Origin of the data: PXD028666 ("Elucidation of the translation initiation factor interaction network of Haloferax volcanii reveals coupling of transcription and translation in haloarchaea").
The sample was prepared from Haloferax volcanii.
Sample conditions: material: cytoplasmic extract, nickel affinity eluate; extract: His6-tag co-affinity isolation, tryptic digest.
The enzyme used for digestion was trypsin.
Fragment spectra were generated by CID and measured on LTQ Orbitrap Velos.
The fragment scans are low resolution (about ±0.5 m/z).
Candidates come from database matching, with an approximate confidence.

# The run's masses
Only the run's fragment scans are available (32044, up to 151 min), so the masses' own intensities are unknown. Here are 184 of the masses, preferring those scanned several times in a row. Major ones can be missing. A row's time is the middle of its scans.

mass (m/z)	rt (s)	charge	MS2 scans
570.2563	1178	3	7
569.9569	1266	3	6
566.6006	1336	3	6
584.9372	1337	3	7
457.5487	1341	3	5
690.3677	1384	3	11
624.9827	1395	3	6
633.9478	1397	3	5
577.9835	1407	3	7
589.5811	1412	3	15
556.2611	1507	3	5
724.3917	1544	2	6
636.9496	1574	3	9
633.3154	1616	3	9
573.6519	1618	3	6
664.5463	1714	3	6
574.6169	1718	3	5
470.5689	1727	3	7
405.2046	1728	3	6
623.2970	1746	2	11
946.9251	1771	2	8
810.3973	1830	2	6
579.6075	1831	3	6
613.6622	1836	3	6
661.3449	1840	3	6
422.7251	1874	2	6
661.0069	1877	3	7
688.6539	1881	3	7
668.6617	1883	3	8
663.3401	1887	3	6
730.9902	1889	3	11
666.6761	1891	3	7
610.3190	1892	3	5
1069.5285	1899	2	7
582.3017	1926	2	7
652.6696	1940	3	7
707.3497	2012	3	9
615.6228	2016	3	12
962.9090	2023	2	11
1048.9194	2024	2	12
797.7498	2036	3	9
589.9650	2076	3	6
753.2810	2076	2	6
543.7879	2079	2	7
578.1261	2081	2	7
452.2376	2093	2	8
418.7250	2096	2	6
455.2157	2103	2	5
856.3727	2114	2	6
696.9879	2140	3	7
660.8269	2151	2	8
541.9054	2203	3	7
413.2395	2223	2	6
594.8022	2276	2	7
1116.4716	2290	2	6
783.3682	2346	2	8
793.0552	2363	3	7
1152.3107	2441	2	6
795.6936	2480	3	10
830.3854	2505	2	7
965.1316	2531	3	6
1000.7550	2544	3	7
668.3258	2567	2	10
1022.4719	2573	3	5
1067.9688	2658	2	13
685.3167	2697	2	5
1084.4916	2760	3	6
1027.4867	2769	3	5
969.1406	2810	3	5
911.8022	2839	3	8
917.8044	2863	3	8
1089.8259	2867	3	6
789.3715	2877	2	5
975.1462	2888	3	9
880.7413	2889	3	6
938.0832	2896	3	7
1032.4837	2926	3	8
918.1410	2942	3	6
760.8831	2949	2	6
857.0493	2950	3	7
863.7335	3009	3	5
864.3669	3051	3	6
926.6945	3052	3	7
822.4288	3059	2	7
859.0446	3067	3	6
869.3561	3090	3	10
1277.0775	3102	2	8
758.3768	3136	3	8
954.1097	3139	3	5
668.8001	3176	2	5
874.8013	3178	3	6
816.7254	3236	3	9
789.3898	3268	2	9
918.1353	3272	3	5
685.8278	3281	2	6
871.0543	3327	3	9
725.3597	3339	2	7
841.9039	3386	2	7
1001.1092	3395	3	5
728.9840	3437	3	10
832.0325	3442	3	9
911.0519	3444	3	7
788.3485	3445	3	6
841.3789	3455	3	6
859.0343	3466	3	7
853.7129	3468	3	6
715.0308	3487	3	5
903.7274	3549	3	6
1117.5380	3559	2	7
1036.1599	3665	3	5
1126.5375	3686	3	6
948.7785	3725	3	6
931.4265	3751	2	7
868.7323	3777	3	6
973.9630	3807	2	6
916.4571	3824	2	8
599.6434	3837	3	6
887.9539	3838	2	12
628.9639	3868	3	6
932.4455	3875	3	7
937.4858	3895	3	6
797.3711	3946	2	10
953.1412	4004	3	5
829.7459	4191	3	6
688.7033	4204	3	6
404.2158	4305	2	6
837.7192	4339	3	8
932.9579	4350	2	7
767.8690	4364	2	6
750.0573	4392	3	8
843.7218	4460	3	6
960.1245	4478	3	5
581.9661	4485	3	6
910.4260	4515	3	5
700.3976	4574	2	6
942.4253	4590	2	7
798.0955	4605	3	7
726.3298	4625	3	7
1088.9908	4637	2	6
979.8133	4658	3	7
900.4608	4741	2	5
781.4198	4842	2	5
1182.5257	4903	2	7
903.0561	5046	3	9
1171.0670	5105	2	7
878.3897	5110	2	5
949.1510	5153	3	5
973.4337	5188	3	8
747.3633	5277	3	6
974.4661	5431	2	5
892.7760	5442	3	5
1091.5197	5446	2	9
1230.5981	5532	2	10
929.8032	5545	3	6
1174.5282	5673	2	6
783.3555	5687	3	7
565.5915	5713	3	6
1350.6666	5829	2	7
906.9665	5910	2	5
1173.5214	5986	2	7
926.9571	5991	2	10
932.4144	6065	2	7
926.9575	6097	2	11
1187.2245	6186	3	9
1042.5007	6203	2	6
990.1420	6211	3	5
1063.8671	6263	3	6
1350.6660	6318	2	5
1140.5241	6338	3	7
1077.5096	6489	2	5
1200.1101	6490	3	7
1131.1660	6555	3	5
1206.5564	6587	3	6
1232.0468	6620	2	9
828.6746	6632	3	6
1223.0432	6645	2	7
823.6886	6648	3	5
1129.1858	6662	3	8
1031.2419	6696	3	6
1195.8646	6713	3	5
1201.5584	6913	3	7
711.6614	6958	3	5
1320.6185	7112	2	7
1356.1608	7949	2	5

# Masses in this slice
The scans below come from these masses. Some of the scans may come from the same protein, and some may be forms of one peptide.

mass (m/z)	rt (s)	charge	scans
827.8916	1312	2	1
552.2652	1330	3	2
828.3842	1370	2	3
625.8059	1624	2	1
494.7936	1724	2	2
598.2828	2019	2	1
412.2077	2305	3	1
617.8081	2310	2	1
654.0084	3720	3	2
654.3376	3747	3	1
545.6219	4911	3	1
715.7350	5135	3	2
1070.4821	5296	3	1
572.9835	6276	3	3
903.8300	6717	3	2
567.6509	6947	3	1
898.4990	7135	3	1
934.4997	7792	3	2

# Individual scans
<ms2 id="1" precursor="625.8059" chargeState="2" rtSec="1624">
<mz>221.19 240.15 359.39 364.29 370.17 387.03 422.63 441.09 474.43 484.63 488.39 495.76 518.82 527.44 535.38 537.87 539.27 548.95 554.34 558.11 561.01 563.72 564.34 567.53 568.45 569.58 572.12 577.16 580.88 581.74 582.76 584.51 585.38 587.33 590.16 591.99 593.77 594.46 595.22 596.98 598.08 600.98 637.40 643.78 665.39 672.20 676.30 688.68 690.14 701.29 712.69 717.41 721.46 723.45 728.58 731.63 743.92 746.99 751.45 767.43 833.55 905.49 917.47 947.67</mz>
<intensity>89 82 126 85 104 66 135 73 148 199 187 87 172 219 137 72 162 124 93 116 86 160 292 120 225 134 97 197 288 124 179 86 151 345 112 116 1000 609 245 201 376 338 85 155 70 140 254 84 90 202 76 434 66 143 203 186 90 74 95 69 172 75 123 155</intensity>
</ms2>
Call: M[Oxidation]GVDDTKELAR [90%]
Fragment matches:
* 359.39 = y3 or y6 2+
* 474.43 = y8 2+
* 488.39 = y4
* 717.41 = y6
* 947.67 = y8

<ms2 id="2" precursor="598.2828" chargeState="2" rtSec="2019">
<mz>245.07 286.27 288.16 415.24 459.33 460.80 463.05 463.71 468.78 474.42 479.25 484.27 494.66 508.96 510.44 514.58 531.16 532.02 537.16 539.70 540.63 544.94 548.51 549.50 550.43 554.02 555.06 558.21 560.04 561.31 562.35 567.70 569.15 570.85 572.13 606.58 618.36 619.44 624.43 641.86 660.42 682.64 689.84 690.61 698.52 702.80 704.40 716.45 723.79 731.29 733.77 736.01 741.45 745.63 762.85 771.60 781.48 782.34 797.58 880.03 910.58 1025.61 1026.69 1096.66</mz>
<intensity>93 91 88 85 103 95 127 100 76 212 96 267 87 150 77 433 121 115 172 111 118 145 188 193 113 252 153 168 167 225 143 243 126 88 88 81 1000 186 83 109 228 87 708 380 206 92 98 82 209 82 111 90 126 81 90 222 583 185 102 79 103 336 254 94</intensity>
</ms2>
Call: VADEYGSGEIR [99%]
Fragment matches:
* 286.27 = b3
* 288.16 = y2
* 415.24 = b4
* 474.42 = y4
* 561.31 = y5
* 618.36 = y6
* 619.44 = y6 isotope
* 704.40 = b7-H2O
* 781.48 = y7
* 782.34 = y7 isotope
* 910.58 = y8
* 1025.61 = y9
* 1026.69 = y9 isotope
* 1096.66 = y10

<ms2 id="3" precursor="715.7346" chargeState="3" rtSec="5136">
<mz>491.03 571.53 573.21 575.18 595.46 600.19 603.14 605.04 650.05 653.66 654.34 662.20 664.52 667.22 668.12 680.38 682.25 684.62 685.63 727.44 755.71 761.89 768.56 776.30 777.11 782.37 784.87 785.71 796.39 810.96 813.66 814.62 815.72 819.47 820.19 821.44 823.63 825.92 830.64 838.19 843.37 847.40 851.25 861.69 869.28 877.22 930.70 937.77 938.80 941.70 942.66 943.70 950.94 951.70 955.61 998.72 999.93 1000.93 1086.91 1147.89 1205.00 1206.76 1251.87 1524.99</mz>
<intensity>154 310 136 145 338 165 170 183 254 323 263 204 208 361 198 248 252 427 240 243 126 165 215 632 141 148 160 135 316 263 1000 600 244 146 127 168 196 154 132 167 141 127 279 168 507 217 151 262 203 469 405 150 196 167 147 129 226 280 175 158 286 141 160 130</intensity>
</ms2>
Call: RLEATLEKGPLNIDSVYVK [99%]
Fragment matches:
* 491.03 = b9-H2O 2+
* 571.53 = b5
* 595.46 = y5
* 603.14 = y11 2+
* 605.04 = b11 2+
* 662.20 = b12 2+
* 667.22 = y12 2+
* 684.62 = b6
* 685.63 = b6 isotope
* 776.30 = b14 2+
* 813.66 = b7
* 814.62 = b7 isotope
* 823.63 = y7
* 869.28 = b16 2+
* 937.77 = y8
* 941.70 = b8
* 950.94 = b17 2+
* 998.72 = b9
* 1147.89 = y10

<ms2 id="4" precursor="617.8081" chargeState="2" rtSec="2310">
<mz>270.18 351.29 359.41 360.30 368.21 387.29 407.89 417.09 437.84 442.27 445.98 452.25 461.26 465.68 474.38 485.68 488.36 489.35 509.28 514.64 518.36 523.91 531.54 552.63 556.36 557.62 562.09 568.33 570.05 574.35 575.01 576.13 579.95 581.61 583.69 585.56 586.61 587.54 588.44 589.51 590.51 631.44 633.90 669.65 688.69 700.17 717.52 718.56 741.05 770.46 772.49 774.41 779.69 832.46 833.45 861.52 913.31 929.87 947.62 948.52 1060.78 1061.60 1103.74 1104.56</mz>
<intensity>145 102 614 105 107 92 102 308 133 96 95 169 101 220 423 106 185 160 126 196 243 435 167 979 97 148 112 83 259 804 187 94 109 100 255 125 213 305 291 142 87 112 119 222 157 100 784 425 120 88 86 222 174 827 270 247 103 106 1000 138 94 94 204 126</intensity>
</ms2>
Relative to scan 1, the neutral mass is about 16.00 Da lighter. Shared peaks include that scan's y4, y6, y8 and y8 2+.
Call: MGVDDTKELAR [99%]
Fragment matches:
* 270.18 = b3-H2O
* 359.41 = y3
* 360.30 = y3 isotope
* 417.09 = y7 2+
* 474.38 = y8 2+
* 488.36 = y4
* 518.36 = b5
* 523.91 = y9 2+
* 552.63 = y10 2+
* 717.52 = y6
* 718.56 = y6 isotope
* 832.46 = y7
* 833.45 = y7 isotope
* 947.62 = y8
* 948.52 = y8 isotope
* 1060.78 = b10
* 1103.74 = y10
* 1104.56 = y10 isotope

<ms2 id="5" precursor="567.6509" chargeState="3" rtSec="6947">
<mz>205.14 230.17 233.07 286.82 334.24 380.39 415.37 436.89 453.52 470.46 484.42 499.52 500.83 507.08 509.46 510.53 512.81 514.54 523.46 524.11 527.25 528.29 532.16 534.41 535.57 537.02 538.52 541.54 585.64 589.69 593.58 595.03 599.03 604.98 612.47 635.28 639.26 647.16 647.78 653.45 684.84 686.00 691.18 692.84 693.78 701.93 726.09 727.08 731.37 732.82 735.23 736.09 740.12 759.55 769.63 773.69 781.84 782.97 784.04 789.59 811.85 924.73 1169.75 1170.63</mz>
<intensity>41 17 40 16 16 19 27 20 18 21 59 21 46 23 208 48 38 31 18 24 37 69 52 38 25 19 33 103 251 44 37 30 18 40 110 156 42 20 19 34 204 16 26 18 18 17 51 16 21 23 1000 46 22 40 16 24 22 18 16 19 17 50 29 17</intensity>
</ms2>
Call: TMTVVPLSLFAASHVK [99%]
Fragment matches:
* 205.14 = a2
* 233.07 = b2
* 470.46 = y4
* 541.54 = y5
* 585.64 = y11 2+
* 612.47 = y6
* 635.28 = y12 2+
* 684.84 = y13 2+
* 735.23 = y14 2+
* 759.55 = y7
* 1169.75 = y11
* 1170.63 = y11 isotope

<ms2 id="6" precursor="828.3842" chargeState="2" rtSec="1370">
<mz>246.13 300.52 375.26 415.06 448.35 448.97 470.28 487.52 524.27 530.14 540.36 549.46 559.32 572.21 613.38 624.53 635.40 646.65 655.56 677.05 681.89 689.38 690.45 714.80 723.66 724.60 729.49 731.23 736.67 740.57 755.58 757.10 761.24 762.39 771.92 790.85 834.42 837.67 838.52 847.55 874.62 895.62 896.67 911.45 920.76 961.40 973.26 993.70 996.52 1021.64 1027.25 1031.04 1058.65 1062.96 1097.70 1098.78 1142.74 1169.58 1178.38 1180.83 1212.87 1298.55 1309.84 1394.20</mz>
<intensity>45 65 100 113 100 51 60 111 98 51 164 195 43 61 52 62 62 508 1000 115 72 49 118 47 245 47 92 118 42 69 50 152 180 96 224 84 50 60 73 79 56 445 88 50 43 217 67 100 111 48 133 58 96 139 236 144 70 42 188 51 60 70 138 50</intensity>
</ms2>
Call: GSSDPDSN[Deamidated]GDVHKLAR [99%]
Fragment matches:
* 448.35 = y8 2+
* 487.52 = y4
* 549.46 = y10 2+
* 559.32 = b6
* 624.53 = y5
* 646.65 = y12-H2O 2+
* 655.56 = y12 2+
* 723.66 = y6
* 724.60 = y6 isotope
* 838.52 = y7
* 895.62 = y8
* 896.67 = y8 isotope
* 993.70 = y9-NH3
* 1097.70 = y10
* 1098.78 = y10 isotope
* 1169.58 = b12
* 1212.87 = y11
* 1309.84 = y12

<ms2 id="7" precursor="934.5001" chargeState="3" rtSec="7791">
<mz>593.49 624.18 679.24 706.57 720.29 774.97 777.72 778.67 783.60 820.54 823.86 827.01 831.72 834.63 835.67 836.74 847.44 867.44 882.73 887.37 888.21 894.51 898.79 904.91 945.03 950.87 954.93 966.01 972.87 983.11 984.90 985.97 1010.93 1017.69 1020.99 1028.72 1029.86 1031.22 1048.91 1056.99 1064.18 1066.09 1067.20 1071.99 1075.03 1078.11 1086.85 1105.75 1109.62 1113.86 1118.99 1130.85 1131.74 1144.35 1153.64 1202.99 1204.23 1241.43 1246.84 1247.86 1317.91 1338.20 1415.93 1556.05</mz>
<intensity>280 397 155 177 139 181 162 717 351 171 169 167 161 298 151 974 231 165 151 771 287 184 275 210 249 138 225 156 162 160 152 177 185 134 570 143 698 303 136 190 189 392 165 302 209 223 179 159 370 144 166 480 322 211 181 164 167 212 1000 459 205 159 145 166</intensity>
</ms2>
Call: LARDIDVFVTPEQAPEVSGAISALFR [90%]
Fragment matches:
* 593.49 = y5
* 624.18 = y12 2+
* 679.24 = b12 2+
* 706.57 = y6
* 777.72 = y7
* 778.67 = b14 2+
* 783.60 = b7
* 827.01 = b15 2+
* 834.63 = y8
* 835.67 = y8 isotope
* 836.74 = y16 2+
* 882.73 = b16-H2O 2+
* 887.37 = y17 2+
* 984.90 = b18 2+
* 1029.86 = b9
* 1048.91 = b20 2+
* 1130.85 = b10
* 1131.74 = b10 isotope
* 1246.84 = y12
* 1247.86 = y12 isotope
* 1317.91 = y13
* 1556.05 = b14

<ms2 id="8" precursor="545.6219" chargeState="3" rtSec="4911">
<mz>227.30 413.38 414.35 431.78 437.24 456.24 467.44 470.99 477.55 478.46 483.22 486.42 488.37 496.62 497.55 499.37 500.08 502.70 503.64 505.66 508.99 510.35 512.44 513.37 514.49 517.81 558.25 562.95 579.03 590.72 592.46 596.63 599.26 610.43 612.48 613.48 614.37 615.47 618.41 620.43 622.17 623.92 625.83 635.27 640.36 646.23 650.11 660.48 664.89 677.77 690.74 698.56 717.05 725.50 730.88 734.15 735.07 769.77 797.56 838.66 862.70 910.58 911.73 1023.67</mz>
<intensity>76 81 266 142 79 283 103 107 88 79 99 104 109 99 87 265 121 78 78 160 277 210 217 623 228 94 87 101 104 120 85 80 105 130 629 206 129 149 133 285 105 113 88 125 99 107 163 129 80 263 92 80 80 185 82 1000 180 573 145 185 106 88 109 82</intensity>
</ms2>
Call: PALDDDAVLLVGHGSR [99%]
Fragment matches:
* 503.64 = b10-H2O 2+
* 512.44 = b5 or b10 2+
* 513.37 = y5
* 514.49 = y5 isotope
* 590.72 = b12 2+
* 612.48 = y6
* 613.48 = y6 isotope
* 650.11 = b13-H2O 2+
* 677.77 = y13 2+
* 725.50 = y7
* 734.15 = y14 2+
* 769.77 = y15 2+
* 797.56 = b8
* 838.66 = y8
* 910.58 = b9
* 1023.67 = b10

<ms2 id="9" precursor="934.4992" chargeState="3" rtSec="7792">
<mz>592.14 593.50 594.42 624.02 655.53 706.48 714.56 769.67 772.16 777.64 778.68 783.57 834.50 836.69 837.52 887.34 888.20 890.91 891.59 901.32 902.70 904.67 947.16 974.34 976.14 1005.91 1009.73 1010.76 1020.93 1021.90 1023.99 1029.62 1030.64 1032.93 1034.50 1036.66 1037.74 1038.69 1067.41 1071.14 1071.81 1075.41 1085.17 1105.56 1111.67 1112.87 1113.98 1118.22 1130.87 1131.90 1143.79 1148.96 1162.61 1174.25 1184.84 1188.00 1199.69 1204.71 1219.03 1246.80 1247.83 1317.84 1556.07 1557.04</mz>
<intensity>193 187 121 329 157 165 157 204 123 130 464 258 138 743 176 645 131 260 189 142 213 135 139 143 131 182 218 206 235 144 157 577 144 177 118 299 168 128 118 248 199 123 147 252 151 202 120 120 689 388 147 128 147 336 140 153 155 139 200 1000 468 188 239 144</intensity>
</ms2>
Same precursor as scan 7 and at about the same time. The peaks in common include scan 7's y6, y7, y8, y12, y12 2+, y13, y16 2+ and y17 2+.
Call: LARDIDVFVTPEQAPEVSGAISALFR [90%]
Fragment matches:
* 593.50 = y5
* 624.02 = y12 2+
* 706.48 = y6
* 769.67 = b14-H2O 2+
* 777.64 = y7
* 778.68 = b14 2+
* 783.57 = b7
* 834.50 = y8
* 836.69 = y16 2+
* 887.34 = y17 2+
* 891.59 = b16 2+
* 904.67 = y9-NH3
* 1020.93 = y10
* 1021.90 = y10 isotope
* 1029.62 = b9
* 1030.64 = b9 isotope
* 1105.56 = b21 2+
* 1112.87 = b10-H2O
* 1113.98 = b10-H2O isotope
* 1130.87 = b10
* 1131.90 = b10 isotope
* 1148.96 = b22 2+
* 1246.80 = y12
* 1247.83 = y12 isotope
* 1317.84 = y13
* 1556.07 = b14
* 1557.04 = b14 isotope

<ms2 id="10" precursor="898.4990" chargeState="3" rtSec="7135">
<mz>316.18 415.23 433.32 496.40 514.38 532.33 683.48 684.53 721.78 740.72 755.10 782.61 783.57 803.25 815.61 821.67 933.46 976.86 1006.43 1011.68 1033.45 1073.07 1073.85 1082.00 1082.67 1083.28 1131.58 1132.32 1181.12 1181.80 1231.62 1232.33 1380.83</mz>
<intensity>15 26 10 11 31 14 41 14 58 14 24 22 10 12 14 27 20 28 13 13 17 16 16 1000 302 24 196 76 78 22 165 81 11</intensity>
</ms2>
Relative to scan 5, this peptide measures about 992.54 Da heavier. Moved by the same mass, divided by the ion's charge: that scan's y11 2+ to 1082.00 (y20 2+ here), y12 2+ to 1131.58 (y21 2+ here), y13 2+ to 1181.12 (y22 2+ here).
Call: TMTVVPLSLFAASHVKNDVPLAVQR [90%]
Fragment matches:
* 514.38 = b5-H2O
* 532.33 = b5
* 683.48 = y6
* 684.53 = y6 isotope
* 721.78 = y20 3+
* 782.61 = y7
* 783.57 = y7 isotope
* 933.46 = y17 2+
* 976.86 = y18 2+
* 1082.00 = y20 2+
* 1131.58 = y21 2+
* 1181.12 = y22 2+
* 1231.62 = b12 or y23 2+

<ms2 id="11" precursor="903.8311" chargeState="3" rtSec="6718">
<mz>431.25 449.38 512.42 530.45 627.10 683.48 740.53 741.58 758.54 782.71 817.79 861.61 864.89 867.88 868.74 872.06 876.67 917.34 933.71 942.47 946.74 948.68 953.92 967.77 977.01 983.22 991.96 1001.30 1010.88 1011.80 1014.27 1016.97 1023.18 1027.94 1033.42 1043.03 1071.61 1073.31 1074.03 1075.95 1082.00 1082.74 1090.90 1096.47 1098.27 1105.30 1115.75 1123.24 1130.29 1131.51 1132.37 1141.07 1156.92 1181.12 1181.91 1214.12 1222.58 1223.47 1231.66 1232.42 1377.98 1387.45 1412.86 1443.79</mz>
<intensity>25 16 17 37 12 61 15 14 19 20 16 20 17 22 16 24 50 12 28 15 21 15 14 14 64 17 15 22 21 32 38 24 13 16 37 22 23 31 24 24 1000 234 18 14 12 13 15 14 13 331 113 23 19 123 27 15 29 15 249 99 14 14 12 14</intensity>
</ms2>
Compared with scan 10, the neutral mass is about 16.00 Da heavier. The peaks in common include scan 10's y6, y20 2+, y21 2+ and y22 2+.
Call: TM[Oxidation]TVVPLSLFAASHVKNDVPLAVQR [90%]
Fragment matches:
* 431.25 = b4-H2O
* 683.48 = y6
* 876.67 = y16 2+
* 1011.80 = y9
* 1014.27 = b19 2+
* 1033.42 = y19 2+
* 1082.00 = y20 2+
* 1131.51 = y21 2+
* 1181.12 = y22 2+
* 1231.66 = y23 2+

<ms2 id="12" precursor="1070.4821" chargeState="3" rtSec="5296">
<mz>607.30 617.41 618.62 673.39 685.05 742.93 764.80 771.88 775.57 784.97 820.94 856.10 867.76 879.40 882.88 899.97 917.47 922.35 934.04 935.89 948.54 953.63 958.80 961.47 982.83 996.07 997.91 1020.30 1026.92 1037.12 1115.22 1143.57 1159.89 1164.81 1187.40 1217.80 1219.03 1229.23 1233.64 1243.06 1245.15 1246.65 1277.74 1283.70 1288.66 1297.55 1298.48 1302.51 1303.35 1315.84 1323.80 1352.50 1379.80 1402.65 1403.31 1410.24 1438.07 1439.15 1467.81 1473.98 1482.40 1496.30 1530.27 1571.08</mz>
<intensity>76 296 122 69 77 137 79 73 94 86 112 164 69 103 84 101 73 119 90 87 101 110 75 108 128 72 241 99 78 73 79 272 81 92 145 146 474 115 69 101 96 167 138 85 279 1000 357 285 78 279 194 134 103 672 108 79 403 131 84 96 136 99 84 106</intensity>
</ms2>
Call: RTWYPYADDDGLDASPAPTRADGTPIASDD [99%]
Fragment matches:
* 607.30 = b4
* 617.41 = y6
* 775.57 = y8
* 784.97 = b13 2+
* 867.76 = b6
* 879.40 = y18 2+
* 935.89 = y19 2+
* 961.47 = y10
* 1219.03 = y12
* 1246.65 = b23 2+
* 1283.70 = b10
* 1297.55 = b24 2+
* 1302.51 = y26 2+
* 1315.84 = y13
* 1402.65 = b26 2+
* 1438.07 = b27 2+
* 1571.08 = y16

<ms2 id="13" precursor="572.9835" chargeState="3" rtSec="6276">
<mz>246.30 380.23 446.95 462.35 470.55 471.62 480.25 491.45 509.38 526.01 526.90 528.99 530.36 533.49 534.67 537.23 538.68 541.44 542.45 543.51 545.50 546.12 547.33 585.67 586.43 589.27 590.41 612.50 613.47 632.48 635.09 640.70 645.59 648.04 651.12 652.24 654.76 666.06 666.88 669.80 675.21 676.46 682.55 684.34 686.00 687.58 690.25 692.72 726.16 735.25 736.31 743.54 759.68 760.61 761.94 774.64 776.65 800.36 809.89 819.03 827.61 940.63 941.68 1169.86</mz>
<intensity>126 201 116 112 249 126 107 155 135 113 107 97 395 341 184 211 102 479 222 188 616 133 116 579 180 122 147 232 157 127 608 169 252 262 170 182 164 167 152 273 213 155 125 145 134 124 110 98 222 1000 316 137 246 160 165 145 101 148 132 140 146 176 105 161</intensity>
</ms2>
Relative to scan 5, the neutral mass is about 16.00 Da heavier. The peaks in common include that scan's y4, y5, y6, y7, y11, y11 2+, y12 2+ and y14 2+.
Call: TM[Oxidation]TVVPLSLFAASHVK [99%]
Fragment matches:
* 246.30 = y2
* 470.55 = y4
* 480.25 = b9 2+ or y9 2+
* 530.36 = b5-H2O
* 537.23 = y10 2+
* 541.44 = y5
* 542.45 = y5 isotope
* 585.67 = y11 2+
* 589.27 = b11 2+
* 612.50 = y6
* 635.09 = y12 2+
* 645.59 = b6
* 735.25 = y14 2+
* 759.68 = y7
* 1169.86 = y11

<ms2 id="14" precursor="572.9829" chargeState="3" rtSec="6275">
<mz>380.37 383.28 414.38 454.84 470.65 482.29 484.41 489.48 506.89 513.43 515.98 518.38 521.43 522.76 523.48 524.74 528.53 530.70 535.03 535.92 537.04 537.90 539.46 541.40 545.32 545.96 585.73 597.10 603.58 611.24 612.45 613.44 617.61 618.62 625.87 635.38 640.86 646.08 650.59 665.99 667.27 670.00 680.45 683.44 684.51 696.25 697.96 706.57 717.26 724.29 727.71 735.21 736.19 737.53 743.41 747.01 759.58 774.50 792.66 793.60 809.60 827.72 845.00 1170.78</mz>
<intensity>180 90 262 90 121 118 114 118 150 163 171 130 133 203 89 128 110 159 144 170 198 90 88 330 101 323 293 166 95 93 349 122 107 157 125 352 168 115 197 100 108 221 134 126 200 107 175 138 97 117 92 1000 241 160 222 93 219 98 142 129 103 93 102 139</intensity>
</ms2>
The same precursor as scan 13 and at about the same time. The peaks in common include scan 13's y5, y6, y7, y10 2+, y11 2+ and y14 2+.
Call: TM[Oxidation]TVVPLSLFAASHVK [99%]
Fragment matches:
* 383.28 = y3
* 537.04 = y10 2+
* 541.40 = y5
* 585.73 = y11 2+
* 612.45 = y6
* 613.44 = y6 isotope
* 684.51 = y13 2+
* 735.21 = y14 2+
* 759.58 = y7

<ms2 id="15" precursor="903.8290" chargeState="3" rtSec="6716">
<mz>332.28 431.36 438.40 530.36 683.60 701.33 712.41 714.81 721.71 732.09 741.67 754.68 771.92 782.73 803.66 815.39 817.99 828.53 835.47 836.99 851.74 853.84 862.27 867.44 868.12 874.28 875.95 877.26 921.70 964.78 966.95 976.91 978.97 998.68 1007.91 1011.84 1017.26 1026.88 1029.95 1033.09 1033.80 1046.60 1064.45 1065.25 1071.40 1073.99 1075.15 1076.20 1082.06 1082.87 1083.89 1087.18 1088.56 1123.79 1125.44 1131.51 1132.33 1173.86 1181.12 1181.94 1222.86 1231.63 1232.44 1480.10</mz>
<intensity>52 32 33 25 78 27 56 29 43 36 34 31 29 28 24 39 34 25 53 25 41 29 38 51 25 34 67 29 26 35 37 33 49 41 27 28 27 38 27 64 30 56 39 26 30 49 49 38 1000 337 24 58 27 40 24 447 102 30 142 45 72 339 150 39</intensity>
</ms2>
The same precursor as scan 11 and at about the same time. Recurring here: that scan's y19 2+, y20 2+, y21 2+, y22 2+ and y23 2+.
Call: TM[Oxidation]TVVPLSLFAASHVKNDVPLAVQR [90%]
Fragment matches:
* 732.09 = y13 2+
* 1033.09 = y19 2+
* 1082.06 = y20 2+
* 1131.51 = y21 2+
* 1181.12 = y22 2+
* 1231.63 = y23 2+

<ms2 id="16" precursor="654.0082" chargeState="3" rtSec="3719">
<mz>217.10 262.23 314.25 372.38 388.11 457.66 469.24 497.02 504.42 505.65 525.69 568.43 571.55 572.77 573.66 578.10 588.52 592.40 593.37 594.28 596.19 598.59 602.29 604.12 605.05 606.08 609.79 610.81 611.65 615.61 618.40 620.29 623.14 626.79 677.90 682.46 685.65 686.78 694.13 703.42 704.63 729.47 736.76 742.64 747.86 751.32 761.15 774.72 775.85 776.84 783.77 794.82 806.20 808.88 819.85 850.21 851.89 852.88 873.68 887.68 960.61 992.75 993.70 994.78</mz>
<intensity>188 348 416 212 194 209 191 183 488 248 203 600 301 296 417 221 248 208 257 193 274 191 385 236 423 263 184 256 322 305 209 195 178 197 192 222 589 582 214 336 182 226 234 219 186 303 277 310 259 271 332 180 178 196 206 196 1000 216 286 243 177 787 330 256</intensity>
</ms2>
Call: EESNEQVRTLAAKLESR [99%]
Fragment matches:
* 262.23 = y2
* 504.42 = y4
* 568.43 = y15 3+
* 703.42 = y6
* 751.32 = y13 2+
* 774.72 = y7
* 850.21 = b15 2+
* 851.89 = y15 2+
* 887.68 = y8

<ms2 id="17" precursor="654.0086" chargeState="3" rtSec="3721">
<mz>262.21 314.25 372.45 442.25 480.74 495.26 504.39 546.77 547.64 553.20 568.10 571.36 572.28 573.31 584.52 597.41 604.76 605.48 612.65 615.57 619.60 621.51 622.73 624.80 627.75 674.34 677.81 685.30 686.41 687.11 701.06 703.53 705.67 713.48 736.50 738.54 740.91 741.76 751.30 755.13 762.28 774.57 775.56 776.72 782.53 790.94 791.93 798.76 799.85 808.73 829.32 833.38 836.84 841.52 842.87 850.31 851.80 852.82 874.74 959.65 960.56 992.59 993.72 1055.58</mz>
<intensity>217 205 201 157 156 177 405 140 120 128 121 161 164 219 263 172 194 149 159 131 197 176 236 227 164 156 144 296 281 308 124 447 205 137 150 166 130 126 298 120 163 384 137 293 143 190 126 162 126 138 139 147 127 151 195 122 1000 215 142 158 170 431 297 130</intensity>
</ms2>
The same precursor as scan 16 and at about the same time. The peaks in common include scan 16's b15 2+, y2, y4, y6, y7, y13 2+ and y15 2+.
Call: EESNEQVRTLAAKLESR [99%]
Fragment matches:
* 262.21 = y2
* 442.25 = b4-H2O
* 504.39 = y4
* 571.36 = b5-H2O
* 572.28 = b5-NH3
* 622.73 = y11 2+
* 703.53 = y6
* 751.30 = y13 2+
* 774.57 = y7
* 775.56 = y7 isotope
* 850.31 = b15 2+
* 851.80 = y15 2+

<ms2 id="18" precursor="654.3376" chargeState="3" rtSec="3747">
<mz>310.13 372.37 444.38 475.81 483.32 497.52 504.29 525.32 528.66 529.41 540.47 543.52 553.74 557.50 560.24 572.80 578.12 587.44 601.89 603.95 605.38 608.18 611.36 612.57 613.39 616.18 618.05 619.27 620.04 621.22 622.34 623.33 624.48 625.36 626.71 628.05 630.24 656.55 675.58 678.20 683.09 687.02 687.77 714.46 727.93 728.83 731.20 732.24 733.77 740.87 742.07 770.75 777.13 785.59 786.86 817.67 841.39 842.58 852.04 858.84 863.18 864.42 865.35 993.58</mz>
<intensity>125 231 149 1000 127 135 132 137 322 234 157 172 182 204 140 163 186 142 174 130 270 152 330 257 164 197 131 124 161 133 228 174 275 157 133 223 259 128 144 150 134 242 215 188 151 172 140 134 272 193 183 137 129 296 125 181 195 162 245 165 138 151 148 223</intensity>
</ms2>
Against scan 17, the neutral mass is about 0.99 Da heavier. Shared peaks include that scan's y4, y11 2+ and y15 2+.
Call: EESNEQ[Deamidated]VRTLAAKLESR [80%]; EESN[Deamidated]EQVRTLAAKLESR [10%]
Fragment matches (best match):
* 444.38 = y8 2+
* 504.29 = y4
* 528.66 = b9-H2O 2+
* 572.80 = y10 2+
* 611.36 = y16 3+
* 622.34 = y11 2+
* 687.02 = y12 2+
* 852.04 = y15 2+

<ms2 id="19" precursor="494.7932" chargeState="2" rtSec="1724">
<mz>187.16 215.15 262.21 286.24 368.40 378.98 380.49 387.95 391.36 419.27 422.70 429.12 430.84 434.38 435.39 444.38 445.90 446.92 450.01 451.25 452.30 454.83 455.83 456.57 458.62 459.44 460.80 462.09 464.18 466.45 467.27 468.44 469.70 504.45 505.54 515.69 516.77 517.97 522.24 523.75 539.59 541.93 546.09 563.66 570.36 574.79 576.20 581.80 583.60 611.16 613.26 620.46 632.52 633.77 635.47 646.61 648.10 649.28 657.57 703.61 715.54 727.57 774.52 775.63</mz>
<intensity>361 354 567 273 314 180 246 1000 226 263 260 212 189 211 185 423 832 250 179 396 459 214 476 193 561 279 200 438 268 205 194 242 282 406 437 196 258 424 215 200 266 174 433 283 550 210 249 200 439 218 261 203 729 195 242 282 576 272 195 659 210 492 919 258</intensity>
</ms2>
Relative to scan 16, the neutral mass is about 971.43 Da lighter. The peaks in common include scan 16's y2, y4, y6 and y7.
Call: TLAAKLESR [99%]
Fragment matches:
* 187.16 = a2
* 215.15 = b2
* 262.21 = y2
* 286.24 = b3
* 387.95 = y7 2+
* 391.36 = y3
* 444.38 = y8 2+
* 468.44 = b5-NH3
* 504.45 = y4
* 632.52 = y5
* 703.61 = y6
* 727.57 = b7
* 774.52 = y7
* 775.63 = y7 isotope

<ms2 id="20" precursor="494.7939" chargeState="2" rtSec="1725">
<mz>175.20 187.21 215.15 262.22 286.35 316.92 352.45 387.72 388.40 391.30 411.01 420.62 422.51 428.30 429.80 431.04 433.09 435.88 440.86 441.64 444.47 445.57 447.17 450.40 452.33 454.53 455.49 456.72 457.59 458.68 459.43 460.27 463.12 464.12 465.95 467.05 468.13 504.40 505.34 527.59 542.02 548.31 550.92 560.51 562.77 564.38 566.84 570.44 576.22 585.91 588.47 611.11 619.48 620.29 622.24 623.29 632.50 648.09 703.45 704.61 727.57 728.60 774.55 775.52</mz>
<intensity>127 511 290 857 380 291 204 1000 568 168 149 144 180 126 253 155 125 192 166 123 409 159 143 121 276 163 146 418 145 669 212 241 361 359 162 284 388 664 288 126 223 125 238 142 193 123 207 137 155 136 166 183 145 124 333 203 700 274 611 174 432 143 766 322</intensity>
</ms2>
The same precursor as scan 19 and at about the same time. The peaks in common include that scan's b7, y2, y3, y4, y5, y6, y7 and y8 2+.
Call: TLAAKLESR [99%]
Fragment matches:
* 175.20 = y1
* 187.21 = a2
* 215.15 = b2
* 262.22 = y2
* 286.35 = b3
* 316.92 = y5 2+
* 352.45 = y6 2+
* 391.30 = y3
* 444.47 = y8 2+
* 504.40 = y4
* 505.34 = y4 isotope
* 632.50 = y5
* 703.45 = y6
* 704.61 = y6 isotope
* 727.57 = b7
* 728.60 = b7 isotope
* 774.55 = y7
* 775.52 = y7 isotope

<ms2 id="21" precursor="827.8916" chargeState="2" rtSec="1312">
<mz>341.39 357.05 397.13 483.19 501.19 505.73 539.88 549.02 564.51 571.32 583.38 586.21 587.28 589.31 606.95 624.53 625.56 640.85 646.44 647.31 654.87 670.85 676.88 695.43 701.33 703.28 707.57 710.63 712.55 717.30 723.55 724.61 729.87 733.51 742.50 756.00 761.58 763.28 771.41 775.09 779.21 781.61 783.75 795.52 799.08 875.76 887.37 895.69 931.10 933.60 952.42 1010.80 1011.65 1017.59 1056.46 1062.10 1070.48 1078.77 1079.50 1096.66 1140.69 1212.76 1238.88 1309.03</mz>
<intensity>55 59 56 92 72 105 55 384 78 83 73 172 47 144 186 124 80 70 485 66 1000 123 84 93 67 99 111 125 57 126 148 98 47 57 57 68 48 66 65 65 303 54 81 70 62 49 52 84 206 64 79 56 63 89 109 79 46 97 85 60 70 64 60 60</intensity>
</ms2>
Against scan 6, this peptide measures about 0.99 Da lighter. Shared peaks include that scan's y5, y6, y8 and y10 2+.
Call: GSSDPDSNGDVHKLAR [99%]
Fragment matches:
* 341.39 = y3-H2O
* 505.73 = y9 2+
* 549.02 = y10 2+
* 624.53 = y5
* 646.44 = b7
* 647.31 = b7 isotope
* 654.87 = y12 2+
* 712.55 = y13 2+
* 723.55 = y6
* 742.50 = b8-H2O
* 756.00 = y14 2+
* 895.69 = y8
* 1078.77 = y10-H2O
* 1096.66 = y10

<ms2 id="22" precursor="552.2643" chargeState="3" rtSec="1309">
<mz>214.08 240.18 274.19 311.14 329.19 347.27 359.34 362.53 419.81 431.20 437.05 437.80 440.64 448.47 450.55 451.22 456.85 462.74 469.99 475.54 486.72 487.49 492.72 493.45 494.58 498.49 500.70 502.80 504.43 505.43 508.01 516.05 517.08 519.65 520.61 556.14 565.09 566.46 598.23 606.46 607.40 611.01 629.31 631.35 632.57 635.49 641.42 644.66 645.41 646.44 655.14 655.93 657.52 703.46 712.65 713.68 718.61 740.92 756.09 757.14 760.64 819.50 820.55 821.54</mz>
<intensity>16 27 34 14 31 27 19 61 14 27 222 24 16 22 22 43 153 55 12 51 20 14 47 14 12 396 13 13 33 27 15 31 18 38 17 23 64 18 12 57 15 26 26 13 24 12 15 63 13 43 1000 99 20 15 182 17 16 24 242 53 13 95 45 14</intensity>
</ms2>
The same neutral mass as scan 21, at another charge and at about the same time. Shared peaks include scan 21's y12 2+, y13 2+ and y14 2+.
Call: GSSDPDSNGDVHKLAR [99%]
Fragment matches:
* 329.19 = b4-H2O
* 347.27 = b4
* 437.05 = y12 3+
* 448.47 = y8 2+
* 498.49 = y14-H2O 3+
* 655.14 = y12 2+
* 712.65 = y13 2+
* 740.92 = b15 2+
* 756.09 = y14 2+

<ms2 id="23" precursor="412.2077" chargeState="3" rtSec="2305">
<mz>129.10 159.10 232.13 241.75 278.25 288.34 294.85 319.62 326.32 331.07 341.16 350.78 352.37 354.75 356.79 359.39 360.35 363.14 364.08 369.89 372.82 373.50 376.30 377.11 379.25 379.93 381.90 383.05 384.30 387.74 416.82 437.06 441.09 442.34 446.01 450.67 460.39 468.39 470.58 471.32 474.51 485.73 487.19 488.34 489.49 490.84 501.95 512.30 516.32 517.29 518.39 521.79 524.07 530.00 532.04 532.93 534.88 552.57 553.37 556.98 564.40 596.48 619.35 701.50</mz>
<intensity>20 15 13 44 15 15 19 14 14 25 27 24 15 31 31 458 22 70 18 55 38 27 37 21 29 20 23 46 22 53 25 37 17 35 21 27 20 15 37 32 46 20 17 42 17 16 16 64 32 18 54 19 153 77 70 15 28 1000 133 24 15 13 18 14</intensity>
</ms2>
Same neutral mass as scan 4, at another charge and at about the same time. Shared peaks include that scan's b5, y3, y4, y7 2+, y8 2+, y9 2+ and y10 2+.
Call: MGVDDTKELAR [99%]
Fragment matches:
* 359.39 = y3
* 360.35 = y3 isotope
* 416.82 = y7 2+
* 474.51 = y8 2+
* 488.34 = y4
* 489.49 = y4 isotope
* 518.39 = b5
* 524.07 = y9 2+
* 552.57 = y10 2+

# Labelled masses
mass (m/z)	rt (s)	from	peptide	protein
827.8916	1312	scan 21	GSSDPDSNGDVHKLAR	NAD(P)H-dependent oxidoreductase subunit E (A0A8T5CJ66)
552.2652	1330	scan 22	GSSDPDSNGDVHKLAR	NAD(P)H-dependent oxidoreductase subunit E (A0A8T5CJ66)
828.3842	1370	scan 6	GSSDPDSN[Deamidated]GDVHKLAR	NAD(P)H-dependent oxidoreductase subunit E (A0A8T5CJ66)
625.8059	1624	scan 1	M[Oxidation]GVDDTKELAR	Ferredoxin--nitrite reductase (A0A6C0UWV4)
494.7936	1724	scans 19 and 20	TLAAKLESR	NAD(P)H-dependent oxidoreductase subunit E (A0A8T5CJ66)
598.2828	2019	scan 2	VADEYGSGEIR	Ferredoxin--nitrite reductase (A0A6C0UWV4)
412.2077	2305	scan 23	MGVDDTKELAR	Ferredoxin--nitrite reductase (A0A6C0UWV4)
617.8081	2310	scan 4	MGVDDTKELAR	Ferredoxin--nitrite reductase (A0A6C0UWV4)
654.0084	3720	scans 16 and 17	EESNEQVRTLAAKLESR	NAD(P)H-dependent oxidoreductase subunit E (A0A8T5CJ66)
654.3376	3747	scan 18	EESNEQ[Deamidated]VRTLAAKLESR (site uncertain)	NAD(P)H-dependent oxidoreductase subunit E (A0A8T5CJ66)
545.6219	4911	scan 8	PALDDDAVLLVGHGSR	NAD(P)H-dependent oxidoreductase subunit E (A0A8T5CJ66)
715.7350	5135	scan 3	RLEATLEKGPLNIDSVYVK	rpl1
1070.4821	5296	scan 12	RTWYPYADDDGLDASPAPTRADGTPIASDD	Ferredoxin--nitrite reductase (A0A6C0UWV4)
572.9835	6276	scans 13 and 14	TM[Oxidation]TVVPLSLFAASHVK	NAD(P)H-dependent oxidoreductase subunit E (A0A8T5CJ66)
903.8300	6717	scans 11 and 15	TM[Oxidation]TVVPLSLFAASHVKNDVPLAVQR	NAD(P)H-dependent oxidoreductase subunit E (A0A8T5CJ66)
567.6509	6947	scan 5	TMTVVPLSLFAASHVK	NAD(P)H-dependent oxidoreductase subunit E (A0A8T5CJ66)
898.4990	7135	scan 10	TMTVVPLSLFAASHVKNDVPLAVQR	NAD(P)H-dependent oxidoreductase subunit E (A0A8T5CJ66)
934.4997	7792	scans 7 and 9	LARDIDVFVTPEQAPEVSGAISALFR	Ferredoxin--nitrite reductase (A0A6C0UWV4)

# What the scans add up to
- Scans 1, 2, 4, 7, 9, 12 and 23: 4 peptides of Ferredoxin--nitrite reductase (FQA18_02745, A0A6C0UWV4). These scans cover residues 235-260, 345-366 and 563-592 of its 592 residues.
- Scans 5, 6, 8, 10, 11, 13, 14, 15, 16, 17, 18, 19, 20, 21 and 22: 6 peptides of NAD(P)H-dependent oxidoreductase subunit E (JK351_03005, A0A8T5CJ66). These scans cover residues 8-23, 25-41, 71-95 and 149-164 of its 406 residues.